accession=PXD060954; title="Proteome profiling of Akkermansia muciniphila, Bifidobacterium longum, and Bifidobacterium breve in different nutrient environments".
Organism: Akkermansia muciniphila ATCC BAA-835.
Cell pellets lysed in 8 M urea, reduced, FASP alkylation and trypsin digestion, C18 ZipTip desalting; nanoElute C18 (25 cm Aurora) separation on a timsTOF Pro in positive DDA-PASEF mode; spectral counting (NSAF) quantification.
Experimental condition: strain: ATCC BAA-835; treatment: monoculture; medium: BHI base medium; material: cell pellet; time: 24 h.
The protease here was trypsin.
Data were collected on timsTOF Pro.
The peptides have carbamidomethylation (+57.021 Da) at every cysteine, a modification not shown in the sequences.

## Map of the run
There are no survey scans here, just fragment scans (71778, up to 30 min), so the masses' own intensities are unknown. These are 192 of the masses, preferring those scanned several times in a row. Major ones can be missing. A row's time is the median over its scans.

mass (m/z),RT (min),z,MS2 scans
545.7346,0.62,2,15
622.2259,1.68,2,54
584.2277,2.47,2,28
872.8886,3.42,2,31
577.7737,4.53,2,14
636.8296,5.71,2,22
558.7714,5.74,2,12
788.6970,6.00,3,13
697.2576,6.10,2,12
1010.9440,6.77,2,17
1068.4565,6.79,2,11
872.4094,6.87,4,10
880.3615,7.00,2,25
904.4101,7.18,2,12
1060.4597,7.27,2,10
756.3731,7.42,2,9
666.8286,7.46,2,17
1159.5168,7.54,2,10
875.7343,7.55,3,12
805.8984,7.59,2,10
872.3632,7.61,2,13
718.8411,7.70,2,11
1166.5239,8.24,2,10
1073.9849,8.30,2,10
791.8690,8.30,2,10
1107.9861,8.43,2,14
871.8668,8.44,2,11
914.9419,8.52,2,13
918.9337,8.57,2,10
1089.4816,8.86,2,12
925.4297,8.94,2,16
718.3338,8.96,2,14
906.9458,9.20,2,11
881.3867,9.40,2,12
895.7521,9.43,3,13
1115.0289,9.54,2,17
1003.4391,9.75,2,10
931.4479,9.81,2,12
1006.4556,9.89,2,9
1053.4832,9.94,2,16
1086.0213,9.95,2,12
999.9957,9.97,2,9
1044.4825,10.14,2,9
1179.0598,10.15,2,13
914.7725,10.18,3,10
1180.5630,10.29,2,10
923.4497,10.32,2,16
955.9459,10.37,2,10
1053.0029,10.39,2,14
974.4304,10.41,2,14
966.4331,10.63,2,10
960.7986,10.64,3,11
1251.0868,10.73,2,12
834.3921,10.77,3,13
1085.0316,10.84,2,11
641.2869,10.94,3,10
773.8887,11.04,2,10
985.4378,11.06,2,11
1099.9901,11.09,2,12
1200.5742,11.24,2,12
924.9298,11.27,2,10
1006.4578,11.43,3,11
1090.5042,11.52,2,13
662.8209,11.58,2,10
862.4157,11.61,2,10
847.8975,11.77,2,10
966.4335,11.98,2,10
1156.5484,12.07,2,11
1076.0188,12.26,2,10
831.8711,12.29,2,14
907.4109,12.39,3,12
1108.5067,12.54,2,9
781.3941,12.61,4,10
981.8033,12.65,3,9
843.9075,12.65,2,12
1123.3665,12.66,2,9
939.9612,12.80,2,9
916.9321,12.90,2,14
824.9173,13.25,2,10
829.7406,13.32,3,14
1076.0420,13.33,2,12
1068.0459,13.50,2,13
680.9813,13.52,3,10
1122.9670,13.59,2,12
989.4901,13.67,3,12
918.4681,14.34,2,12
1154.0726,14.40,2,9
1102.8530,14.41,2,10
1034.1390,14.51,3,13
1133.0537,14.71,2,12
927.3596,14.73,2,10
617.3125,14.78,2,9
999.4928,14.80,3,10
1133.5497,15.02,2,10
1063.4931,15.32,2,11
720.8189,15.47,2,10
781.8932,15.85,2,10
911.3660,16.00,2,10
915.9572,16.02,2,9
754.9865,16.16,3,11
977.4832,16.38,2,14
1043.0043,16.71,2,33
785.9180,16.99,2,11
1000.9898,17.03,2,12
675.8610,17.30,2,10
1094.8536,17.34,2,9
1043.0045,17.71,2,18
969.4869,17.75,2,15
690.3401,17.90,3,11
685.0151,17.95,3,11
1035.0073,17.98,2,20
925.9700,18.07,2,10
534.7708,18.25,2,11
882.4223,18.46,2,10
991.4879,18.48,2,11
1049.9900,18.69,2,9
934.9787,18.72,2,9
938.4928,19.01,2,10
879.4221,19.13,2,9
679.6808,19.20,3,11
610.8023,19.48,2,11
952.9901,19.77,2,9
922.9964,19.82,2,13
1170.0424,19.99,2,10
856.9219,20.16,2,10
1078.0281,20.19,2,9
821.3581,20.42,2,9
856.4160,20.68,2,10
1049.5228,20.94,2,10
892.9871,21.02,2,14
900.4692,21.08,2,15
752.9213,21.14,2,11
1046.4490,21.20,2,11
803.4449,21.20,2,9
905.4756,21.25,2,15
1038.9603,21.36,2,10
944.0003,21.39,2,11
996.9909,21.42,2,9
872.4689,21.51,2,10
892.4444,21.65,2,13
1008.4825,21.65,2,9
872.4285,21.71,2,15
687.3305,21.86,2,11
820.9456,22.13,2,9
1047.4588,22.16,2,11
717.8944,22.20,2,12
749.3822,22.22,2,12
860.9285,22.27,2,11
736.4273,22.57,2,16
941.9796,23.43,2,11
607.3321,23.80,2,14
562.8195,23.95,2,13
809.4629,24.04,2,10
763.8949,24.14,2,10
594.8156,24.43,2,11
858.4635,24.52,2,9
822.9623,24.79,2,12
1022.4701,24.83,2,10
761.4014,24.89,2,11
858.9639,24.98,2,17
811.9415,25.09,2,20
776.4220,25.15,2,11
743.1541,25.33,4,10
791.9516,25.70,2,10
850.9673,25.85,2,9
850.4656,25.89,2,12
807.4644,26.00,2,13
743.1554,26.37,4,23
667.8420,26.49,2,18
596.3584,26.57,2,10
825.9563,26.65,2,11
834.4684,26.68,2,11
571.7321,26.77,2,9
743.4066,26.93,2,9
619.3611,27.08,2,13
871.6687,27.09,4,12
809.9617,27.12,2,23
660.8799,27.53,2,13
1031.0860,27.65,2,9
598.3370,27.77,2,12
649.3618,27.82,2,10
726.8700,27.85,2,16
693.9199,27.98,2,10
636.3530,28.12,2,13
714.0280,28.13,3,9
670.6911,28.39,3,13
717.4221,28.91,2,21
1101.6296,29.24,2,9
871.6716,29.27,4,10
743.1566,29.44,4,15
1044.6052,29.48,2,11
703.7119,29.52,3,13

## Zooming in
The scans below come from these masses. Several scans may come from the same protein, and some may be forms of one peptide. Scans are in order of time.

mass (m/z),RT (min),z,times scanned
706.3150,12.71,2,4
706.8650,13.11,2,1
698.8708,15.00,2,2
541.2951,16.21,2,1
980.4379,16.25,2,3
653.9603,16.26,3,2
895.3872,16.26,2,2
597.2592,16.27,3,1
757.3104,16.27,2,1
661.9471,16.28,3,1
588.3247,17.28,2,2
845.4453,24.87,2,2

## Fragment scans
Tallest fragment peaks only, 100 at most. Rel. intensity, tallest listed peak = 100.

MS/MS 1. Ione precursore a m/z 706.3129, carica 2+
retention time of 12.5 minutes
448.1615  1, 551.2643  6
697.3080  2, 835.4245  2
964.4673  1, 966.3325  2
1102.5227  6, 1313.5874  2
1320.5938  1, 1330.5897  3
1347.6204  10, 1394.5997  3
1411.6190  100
Marked peaks: 448.16 = b3, 551.26 = y9^2+, 697.31 = precursor-H2O^2+, 835.42 = y7, 964.47 = y8, 966.33 = b7, 1411.62 = precursor
Candidate peptides:
- M(+15.99)YHEEMESLVK (strong, 90%)
Source protein: Saccharopine dehydrogenase (Amuc_0148, B2ULU8)

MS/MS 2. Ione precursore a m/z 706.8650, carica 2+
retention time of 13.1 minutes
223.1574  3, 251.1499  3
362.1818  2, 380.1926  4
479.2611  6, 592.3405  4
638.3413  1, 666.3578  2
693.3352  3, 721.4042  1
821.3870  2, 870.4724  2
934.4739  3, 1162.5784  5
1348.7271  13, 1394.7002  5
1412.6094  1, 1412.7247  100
Marked peaks: 223.16 = a2, 251.15 = b2, 362.18 = b3-H2O, 380.19 = b3, 479.26 = b4, 592.34 = b5, 638.34 = y11^2+, 693.34 = y6, 821.39 = y7, 870.47 = y8-CH4SO, 934.47 = y8, 1162.58 = y10, 1412.72 = precursor
Candidate peptides:
- HLEVLQNVGM(+15.99)TR (very strong, 99%)
Source protein: Saccharopine dehydrogenase (Amuc_0148, B2ULU8)

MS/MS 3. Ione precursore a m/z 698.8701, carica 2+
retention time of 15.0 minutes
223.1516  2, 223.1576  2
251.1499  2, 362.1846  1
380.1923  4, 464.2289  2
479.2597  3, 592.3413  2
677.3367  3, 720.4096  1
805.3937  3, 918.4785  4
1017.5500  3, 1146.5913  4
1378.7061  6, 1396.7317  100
Relative to scan 2, the neutral mass is about 15.99 Da lighter. Recurring here: scan 2's b2, b3, b4 and b5. Moved by the same mass: scan 2's y6 to 677.34, y7 to 805.39, y8 to 918.48, y10 to 1146.59.
Marked peaks: 223.16 = a2, 251.15 = b2, 362.18 = b3-H2O, 380.19 = b3, 464.23 = y4, 479.26 = b4, 592.34 = b5, 677.34 = y6, 720.41 = b6, 805.39 = y7, 918.48 = y8, 1017.55 = y9, 1146.59 = y10, 1396.73 = precursor
Candidate peptides:
- HLEVLQNVGMTR (very strong, 99%)
Source protein: Saccharopine dehydrogenase (Amuc_0148, B2ULU8)

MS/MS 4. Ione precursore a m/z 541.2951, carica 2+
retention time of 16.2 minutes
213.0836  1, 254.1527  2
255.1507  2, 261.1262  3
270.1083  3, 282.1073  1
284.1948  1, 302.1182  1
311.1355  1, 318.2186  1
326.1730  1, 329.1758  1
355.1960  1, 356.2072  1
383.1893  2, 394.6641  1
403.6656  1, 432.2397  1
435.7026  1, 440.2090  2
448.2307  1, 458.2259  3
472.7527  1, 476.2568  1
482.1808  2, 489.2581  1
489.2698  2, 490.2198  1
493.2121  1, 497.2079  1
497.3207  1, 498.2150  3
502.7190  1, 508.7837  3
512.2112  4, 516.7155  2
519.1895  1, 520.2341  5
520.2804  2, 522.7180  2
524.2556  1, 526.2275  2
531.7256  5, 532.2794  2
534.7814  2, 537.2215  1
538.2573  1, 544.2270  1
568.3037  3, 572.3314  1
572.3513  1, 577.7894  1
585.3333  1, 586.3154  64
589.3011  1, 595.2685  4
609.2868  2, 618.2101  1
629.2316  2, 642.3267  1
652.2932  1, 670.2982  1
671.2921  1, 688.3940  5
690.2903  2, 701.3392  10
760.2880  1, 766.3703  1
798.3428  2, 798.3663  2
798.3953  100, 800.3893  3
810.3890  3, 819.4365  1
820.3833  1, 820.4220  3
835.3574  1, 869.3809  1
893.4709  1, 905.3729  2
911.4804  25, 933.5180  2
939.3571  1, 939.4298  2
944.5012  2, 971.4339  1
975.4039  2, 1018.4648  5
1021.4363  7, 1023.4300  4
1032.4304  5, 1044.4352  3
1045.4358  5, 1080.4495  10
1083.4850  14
Marked peaks: 213.08 = int PD, 270.11 = int DPG, 284.19 = b3, 383.19 = int PGDL, 432.24 = y4, 440.21 = int PGDLG, 489.27 = y5, 532.28 = precursor-H2O^2+, 568.30 = y6-H2O, 586.32 = y6, 595.27 = int PDPGDL, 701.34 = y7, 798.40 = y8, 893.47 = y9-H2O, 911.48 = y9
Candidate peptides:
- AVLPDPGDLGK (very strong, 99%)
Source protein: Saccharopine dehydrogenase (Amuc_0148, B2ULU8)

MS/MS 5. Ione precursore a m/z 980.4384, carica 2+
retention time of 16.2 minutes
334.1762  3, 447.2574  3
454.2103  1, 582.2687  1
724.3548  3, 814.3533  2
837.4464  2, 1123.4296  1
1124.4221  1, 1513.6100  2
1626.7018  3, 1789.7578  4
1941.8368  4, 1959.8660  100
Marked peaks: 334.18 = b3, 447.26 = b4, 454.21 = y3, 582.27 = y4, 724.35 = b6, 837.45 = b7, 1123.43 = y8, 1513.61 = y11, 1626.70 = y12, 1789.76 = y13, 1959.87 = precursor
Candidate peptides:
- AVYIYNICDHEQCFK (very strong, 99%)
Source protein: Saccharopine dehydrogenase (Amuc_0148, B2ULU8)

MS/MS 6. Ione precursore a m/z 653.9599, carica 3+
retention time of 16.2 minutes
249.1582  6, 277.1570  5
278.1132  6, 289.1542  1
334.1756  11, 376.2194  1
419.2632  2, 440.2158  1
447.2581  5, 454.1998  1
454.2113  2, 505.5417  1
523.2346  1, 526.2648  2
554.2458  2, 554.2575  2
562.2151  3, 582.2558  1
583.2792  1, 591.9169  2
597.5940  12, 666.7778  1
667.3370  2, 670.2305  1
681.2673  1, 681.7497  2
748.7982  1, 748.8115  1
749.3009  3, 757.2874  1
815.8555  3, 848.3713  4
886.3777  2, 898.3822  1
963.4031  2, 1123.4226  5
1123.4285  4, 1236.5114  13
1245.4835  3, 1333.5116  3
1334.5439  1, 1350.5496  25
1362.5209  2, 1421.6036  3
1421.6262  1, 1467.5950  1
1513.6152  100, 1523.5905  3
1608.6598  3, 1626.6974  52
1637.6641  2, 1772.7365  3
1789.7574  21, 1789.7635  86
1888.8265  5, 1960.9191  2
The same neutral mass as scan 5, at another charge and at about the same time. The peaks in common include scan 5's b3, b4, y3, y8, y11, y12 and y13.
Marked peaks: 277.16 = y2-NH3, 278.11 = int YN, 334.18 = b3, 376.22 = int VYI, 419.26 = a4, 440.22 = int YIY, 447.26 = b4, 454.21 = y3, 554.26 = int YIYN, 562.22 = y8^2+, 666.78 = y10-H2O^2+, 748.80 = y11-NH3^2+, 848.37 = y6, 886.38 = y13-H2O^2+, 898.38 = b14-H2O^2+, 963.40 = y7, 1123.43 = y8, 1236.51 = y9, 1350.55 = y10, 1513.62 = y11, 1626.70 = y12, 1772.74 = y13-NH3, 1789.76 = y13, 1888.83 = y14
Candidate peptides:
- AVYIYNICDHEQCFK (very strong, 99%)
Source protein: Saccharopine dehydrogenase (Amuc_0148, B2ULU8)

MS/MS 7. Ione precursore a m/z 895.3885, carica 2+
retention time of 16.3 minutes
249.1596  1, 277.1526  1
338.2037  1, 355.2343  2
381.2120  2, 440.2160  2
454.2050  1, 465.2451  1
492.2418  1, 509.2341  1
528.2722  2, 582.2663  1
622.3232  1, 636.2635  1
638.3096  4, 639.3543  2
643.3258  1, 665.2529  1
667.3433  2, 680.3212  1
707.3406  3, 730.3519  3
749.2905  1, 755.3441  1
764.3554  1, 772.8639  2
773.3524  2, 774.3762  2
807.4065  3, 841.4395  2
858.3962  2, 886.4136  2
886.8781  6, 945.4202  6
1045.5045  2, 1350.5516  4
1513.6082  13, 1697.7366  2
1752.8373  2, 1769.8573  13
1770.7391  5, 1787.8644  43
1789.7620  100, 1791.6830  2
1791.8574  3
Compared with scan 6, this peptide measures about 170.10 Da lighter. Recurring here: that scan's y3, y10 and y11.
Marked peaks: 249.16 = a2, 277.15 = b2, 440.22 = b3, 454.21 = y3, 582.27 = y4, 667.34 = b5, 886.88 = precursor-NH3^2+, 1350.55 = y10, 1513.61 = y11, 1789.76 = precursor
Candidate peptides:
- YIYNICDHEQCFK (moderate, 70%)
Source protein: Saccharopine dehydrogenase (Amuc_0148, B2ULU8), if the peptide is right

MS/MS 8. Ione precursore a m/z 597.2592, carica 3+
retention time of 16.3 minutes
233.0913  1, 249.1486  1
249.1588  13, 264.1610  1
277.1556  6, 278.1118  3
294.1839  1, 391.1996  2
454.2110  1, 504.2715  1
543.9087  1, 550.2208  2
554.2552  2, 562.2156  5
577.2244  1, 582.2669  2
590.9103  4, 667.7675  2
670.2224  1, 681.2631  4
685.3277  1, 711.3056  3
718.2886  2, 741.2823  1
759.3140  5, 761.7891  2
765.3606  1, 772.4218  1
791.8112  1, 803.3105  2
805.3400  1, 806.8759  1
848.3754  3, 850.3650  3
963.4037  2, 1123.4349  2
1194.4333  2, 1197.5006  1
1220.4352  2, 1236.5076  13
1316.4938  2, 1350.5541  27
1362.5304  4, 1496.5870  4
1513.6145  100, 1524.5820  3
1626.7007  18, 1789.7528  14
Compared with scan 6, this peptide measures about 170.10 Da lighter. The peaks in common include that scan's y6, y7, y8, y8^2+, y9, y10, y11 and y12. Shifted by that mass: that scan's b4 to 277.16 (b2 here).
Marked peaks: 249.16 = a2, 277.16 = b2, 278.11 = int YN, 294.18 = y2, 391.20 = int IYN, 454.21 = y3, 554.26 = b4, 562.22 = y8^2+, 582.27 = y4, 711.31 = y5, 805.34 = y12-NH3^2+, 848.38 = y6, 963.40 = y7, 1123.43 = y8, 1236.51 = y9, 1350.55 = y10, 1496.59 = b11, 1513.61 = y11, 1626.70 = y12, 1789.75 = precursor
Candidate peptides:
- YIYNICDHEQCFK (very strong, 99%)
Source protein: Saccharopine dehydrogenase (Amuc_0148, B2ULU8)

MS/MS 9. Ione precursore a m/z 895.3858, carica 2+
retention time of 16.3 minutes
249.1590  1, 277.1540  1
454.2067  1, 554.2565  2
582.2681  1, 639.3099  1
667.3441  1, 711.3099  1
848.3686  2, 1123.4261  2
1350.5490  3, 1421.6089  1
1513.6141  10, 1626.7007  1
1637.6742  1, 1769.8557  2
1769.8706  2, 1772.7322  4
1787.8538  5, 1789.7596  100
Same neutral mass as scan 8, at another charge and at about the same time. Recurring here: that scan's y3, y4, y5, y6, y8, y10, y11 and y12.
Marked peaks: 249.16 = a2, 277.15 = b2, 454.21 = y3, 554.26 = b4, 582.27 = y4, 667.34 = b5, 711.31 = y5, 848.37 = y6, 1123.43 = y8, 1350.55 = y10, 1513.61 = y11, 1626.70 = y12, 1789.76 = precursor
Candidate peptides:
- YIYNICDHEQCFK (very strong, 99%)
Source protein: Saccharopine dehydrogenase (Amuc_0148, B2ULU8)

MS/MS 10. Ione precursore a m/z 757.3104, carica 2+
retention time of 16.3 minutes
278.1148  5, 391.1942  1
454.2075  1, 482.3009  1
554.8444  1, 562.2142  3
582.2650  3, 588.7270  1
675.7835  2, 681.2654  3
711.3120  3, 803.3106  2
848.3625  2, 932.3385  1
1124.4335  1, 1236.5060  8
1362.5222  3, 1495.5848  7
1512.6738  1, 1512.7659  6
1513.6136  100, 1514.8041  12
Against scan 8, this peptide measures about 276.15 Da lighter. Shared peaks include scan 8's y3, y4, y5, y6, y8^2+ and y9.
Marked peaks: 278.11 = b2, 391.19 = b3, 454.21 = y3, 562.21 = y8^2+, 582.27 = y4, 675.78 = y10^2+, 711.31 = y5, 803.31 = b6, 848.36 = y6, 932.34 = b7, 1236.51 = y9, 1513.61 = precursor
Candidate peptides:
- YNICDHEQCFK (very strong, 99%)
Source protein: Saccharopine dehydrogenase (Amuc_0148, B2ULU8)

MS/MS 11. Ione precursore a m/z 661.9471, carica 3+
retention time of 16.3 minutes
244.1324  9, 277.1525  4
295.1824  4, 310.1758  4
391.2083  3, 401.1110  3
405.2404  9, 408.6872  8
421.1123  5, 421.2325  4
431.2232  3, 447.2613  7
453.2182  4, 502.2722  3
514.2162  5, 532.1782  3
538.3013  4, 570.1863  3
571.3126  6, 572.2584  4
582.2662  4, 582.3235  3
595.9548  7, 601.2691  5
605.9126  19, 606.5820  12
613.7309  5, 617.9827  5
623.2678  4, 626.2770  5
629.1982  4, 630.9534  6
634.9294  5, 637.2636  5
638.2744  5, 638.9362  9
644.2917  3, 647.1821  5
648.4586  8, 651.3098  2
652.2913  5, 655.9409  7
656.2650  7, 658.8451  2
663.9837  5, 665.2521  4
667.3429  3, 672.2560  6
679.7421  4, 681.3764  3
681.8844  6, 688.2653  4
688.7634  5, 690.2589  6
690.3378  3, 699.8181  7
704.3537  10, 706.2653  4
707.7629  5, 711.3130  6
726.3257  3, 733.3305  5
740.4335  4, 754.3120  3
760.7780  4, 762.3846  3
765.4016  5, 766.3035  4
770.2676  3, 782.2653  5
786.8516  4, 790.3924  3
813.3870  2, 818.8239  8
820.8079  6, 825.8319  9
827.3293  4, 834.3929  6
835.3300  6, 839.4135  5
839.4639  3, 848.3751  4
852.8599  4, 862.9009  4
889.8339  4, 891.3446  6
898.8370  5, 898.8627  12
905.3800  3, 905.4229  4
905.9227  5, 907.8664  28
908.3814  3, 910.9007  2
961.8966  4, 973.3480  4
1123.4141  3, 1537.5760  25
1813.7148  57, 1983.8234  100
Marked peaks: 277.15 = y2-NH3, 447.26 = b4, 582.27 = y4, 637.26 = b10^2+, 655.94 = precursor-H2O^3+, 656.27 = precursor-NH3^3+, 711.31 = y5, 760.78 = y11-NH3^2+, 825.83 = y12^2+, 848.38 = y6, 898.86 = y13-NH3^2+, 1537.58 = y11, 1813.71 = y13, 1983.82 = precursor
Candidate peptides:
- AVYIYNICDHEQCFK with an aluminium ion in place of three protons (+23.958 Da); the site is not settled (weak, 40%)
Source protein: Saccharopine dehydrogenase (Amuc_0148, B2ULU8), if the peptide is right

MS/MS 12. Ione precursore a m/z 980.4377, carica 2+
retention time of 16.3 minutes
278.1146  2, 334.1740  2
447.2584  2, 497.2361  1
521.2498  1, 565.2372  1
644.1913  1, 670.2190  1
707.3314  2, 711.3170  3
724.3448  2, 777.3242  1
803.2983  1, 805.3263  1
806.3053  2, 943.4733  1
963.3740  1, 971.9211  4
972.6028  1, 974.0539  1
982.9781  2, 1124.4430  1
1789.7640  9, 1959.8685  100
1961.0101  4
Same precursor as scan 5 and at about the same time. The peaks in common include scan 5's b3, b4 and y13.
Marked peaks: 334.17 = b3, 447.26 = b4, 565.24 = y4-NH3, 707.33 = b6-NH3, 711.32 = y5, 805.33 = y12-NH3^2+, 971.92 = precursor-NH3^2+, 1789.76 = y13, 1959.87 = precursor
Candidate peptides:
- AVYIYNICDHEQCFK (strong, 90%)
Source protein: Saccharopine dehydrogenase (Amuc_0148, B2ULU8)

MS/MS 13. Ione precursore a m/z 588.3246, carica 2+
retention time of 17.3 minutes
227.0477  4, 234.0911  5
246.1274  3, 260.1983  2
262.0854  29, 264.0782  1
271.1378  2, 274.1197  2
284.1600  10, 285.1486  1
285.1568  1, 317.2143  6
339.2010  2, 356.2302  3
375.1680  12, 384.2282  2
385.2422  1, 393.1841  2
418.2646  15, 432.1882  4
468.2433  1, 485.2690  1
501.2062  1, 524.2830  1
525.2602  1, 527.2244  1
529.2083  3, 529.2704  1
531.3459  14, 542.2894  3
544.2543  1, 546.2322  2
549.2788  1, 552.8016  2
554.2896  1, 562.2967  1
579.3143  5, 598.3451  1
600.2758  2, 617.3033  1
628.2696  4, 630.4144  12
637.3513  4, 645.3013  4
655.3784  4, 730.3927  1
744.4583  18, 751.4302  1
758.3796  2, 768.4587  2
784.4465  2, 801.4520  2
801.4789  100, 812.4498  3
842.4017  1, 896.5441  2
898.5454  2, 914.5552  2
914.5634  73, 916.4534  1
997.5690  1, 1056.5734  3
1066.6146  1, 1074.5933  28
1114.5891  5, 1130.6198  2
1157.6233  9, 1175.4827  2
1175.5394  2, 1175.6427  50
Marked peaks: 234.09 = a2, 246.13 = int CI-CO, 260.20 = y2, 262.09 = b2, 271.14 = int GNV, 274.12 = int CI, 285.16 = int IGN, 317.21 = y3, 375.17 = b3, 385.24 = int ITGI, 418.26 = y4, 432.19 = b4, 529.21 = b5-NH3, 531.35 = y5, 546.23 = b5, 579.31 = precursor-H2O^2+, 617.30 = a6, 628.27 = b6-NH3, 630.41 = y6, 645.30 = b6, 730.39 = a7, 744.46 = y7, 758.38 = b7, 784.45 = y8-NH3, 801.48 = y8, 842.40 = b8-NH3, 896.54 = y9-H2O, 914.56 = y9, 916.45 = b9, 1056.57 = y10-H2O, 1074.59 = y10, 1175.64 = precursor
Candidate peptides:
- TCIGNVITGIK (very strong, 99%)
Source protein: Saccharopine dehydrogenase (Amuc_0148, B2ULU8)

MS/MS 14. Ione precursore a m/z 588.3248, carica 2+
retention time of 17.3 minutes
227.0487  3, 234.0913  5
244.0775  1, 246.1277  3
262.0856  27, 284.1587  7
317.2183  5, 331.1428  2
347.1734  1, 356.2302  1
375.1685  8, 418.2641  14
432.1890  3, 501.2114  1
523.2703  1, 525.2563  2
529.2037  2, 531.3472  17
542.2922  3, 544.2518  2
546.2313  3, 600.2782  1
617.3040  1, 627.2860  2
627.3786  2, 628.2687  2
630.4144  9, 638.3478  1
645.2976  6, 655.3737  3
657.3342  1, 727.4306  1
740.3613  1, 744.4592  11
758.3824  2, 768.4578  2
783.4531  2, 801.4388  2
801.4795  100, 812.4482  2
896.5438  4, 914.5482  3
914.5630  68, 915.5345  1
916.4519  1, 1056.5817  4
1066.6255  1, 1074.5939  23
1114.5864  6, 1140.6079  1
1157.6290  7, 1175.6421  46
The same precursor as scan 13 and at about the same time. Shared peaks include scan 13's y3, y4, y5, y6, y7, y8, y9 and y10.
Marked peaks: 234.09 = a2, 262.09 = b2, 317.22 = y3, 331.14 = int CIG, 347.17 = a3, 375.17 = b3, 418.26 = y4, 432.19 = b4, 529.20 = b5-NH3, 531.35 = y5, 546.23 = b5, 617.30 = a6, 627.29 = b6-H2O, 628.27 = b6-NH3, 630.41 = y6, 645.30 = b6, 727.43 = y7-NH3, 744.46 = y7, 758.38 = b7, 801.48 = y8, 914.56 = y9, 916.45 = b9, 1056.58 = y10-H2O, 1074.59 = y10, 1175.64 = precursor
Candidate peptides:
- TCIGNVITGIK (very strong, 99%)
Source protein: Saccharopine dehydrogenase (Amuc_0148, B2ULU8)

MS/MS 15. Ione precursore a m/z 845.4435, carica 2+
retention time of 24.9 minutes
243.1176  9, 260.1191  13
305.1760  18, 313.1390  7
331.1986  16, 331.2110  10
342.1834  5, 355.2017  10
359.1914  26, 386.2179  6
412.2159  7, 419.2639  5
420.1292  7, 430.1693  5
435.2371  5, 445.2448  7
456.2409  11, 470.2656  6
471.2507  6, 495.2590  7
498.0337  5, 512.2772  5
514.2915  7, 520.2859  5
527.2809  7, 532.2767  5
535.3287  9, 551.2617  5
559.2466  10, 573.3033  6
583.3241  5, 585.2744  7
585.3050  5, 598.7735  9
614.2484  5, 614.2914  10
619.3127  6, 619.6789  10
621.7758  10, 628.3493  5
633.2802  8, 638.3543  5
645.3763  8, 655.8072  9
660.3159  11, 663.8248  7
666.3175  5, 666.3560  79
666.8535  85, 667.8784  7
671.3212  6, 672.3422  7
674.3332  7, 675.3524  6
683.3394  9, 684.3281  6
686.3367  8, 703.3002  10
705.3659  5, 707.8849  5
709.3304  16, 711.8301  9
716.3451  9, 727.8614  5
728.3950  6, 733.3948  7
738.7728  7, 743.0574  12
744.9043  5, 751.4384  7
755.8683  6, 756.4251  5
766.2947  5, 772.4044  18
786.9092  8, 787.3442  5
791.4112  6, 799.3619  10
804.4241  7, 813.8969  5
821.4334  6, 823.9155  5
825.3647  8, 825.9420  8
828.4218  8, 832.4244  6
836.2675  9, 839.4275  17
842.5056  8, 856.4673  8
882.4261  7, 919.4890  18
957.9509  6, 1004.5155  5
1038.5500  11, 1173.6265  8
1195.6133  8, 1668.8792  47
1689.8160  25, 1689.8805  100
Marked peaks: 260.12 = b3, 305.18 = y3, 331.20 = a4, 359.19 = b4, 456.24 = b5, 527.28 = b6, 573.30 = y11-H2O^2+, 666.36 = y13^2+, 666.85 = y13^2+ 13C, 828.42 = b9, 919.49 = y9, 1689.88 = precursor
Candidate peptides:
- TTGVPAMIGAEMILTGK (weak, 55%)
Source protein: Saccharopine dehydrogenase (Amuc_0148, B2ULU8), if the peptide is right

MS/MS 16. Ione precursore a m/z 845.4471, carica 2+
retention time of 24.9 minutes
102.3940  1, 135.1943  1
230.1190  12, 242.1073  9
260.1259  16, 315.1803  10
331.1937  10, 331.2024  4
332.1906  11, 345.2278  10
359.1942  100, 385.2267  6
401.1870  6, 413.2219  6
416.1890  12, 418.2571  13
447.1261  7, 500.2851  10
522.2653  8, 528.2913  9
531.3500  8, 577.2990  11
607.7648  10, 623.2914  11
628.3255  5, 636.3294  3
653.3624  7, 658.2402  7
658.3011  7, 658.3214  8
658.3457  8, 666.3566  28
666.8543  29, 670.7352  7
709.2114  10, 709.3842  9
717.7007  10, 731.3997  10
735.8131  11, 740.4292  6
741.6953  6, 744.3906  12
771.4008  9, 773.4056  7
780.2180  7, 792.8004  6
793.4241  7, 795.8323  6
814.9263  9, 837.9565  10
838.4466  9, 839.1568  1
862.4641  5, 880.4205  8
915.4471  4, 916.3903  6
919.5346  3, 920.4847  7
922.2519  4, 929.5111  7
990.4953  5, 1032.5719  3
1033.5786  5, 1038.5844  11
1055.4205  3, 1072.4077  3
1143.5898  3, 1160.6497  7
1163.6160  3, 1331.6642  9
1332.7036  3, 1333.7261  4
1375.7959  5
Marked peaks: 260.13 = b3, 359.19 = b4, 413.22 = int PAMI, 531.35 = y5, 658.32 = b7, 666.36 = y13^2+, 666.85 = y13^2+ 13C, 744.39 = y15^2+, 771.40 = b8, 862.46 = y8, 1032.57 = y10, 1163.62 = y11
Candidate peptides:
- TTGVPAMIGAEMILTGK (very strong, 99%)
Source protein: Saccharopine dehydrogenase (Amuc_0148, B2ULU8)

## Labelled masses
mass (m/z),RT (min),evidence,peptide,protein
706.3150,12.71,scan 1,M(+15.99)YHEEMESLVK,Saccharopine dehydrogenase (B2ULU8)
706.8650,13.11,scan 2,HLEVLQNVGM(+15.99)TR,Saccharopine dehydrogenase (B2ULU8)
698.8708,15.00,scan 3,HLEVLQNVGMTR,Saccharopine dehydrogenase (B2ULU8)
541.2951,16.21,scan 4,AVLPDPGDLGK,Saccharopine dehydrogenase (B2ULU8)
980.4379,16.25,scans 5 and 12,AVYIYNICDHEQCFK,Saccharopine dehydrogenase (B2ULU8)
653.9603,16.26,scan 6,AVYIYNICDHEQCFK,Saccharopine dehydrogenase (B2ULU8)
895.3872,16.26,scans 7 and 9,YIYNICDHEQCFK,Saccharopine dehydrogenase (B2ULU8)
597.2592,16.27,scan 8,YIYNICDHEQCFK,Saccharopine dehydrogenase (B2ULU8)
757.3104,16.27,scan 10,YNICDHEQCFK,Saccharopine dehydrogenase (B2ULU8)
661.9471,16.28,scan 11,AVYIYNICDHEQCFK + an aluminium ion in place of three protons (+23.958 Da) (site open) (only a guess),"Saccharopine dehydrogenase (B2ULU8), if the peptide is right"
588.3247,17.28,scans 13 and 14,TCIGNVITGIK,Saccharopine dehydrogenase (B2ULU8)
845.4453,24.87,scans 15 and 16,TTGVPAMIGAEMILTGK,Saccharopine dehydrogenase (B2ULU8)

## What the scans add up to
- Scans 1, 2, 3, 4, 5, 6, 8, 9, 10, 12, 13, 14 and 16: 8 peptides of Saccharopine dehydrogenase (Amuc_0148, B2ULU8). These scans cover residues 230-240, 261-272, 291-301, 307-317, 323-337 and 347-363 of its 409 residues. Scans 7, 11 and 15 may belong here too.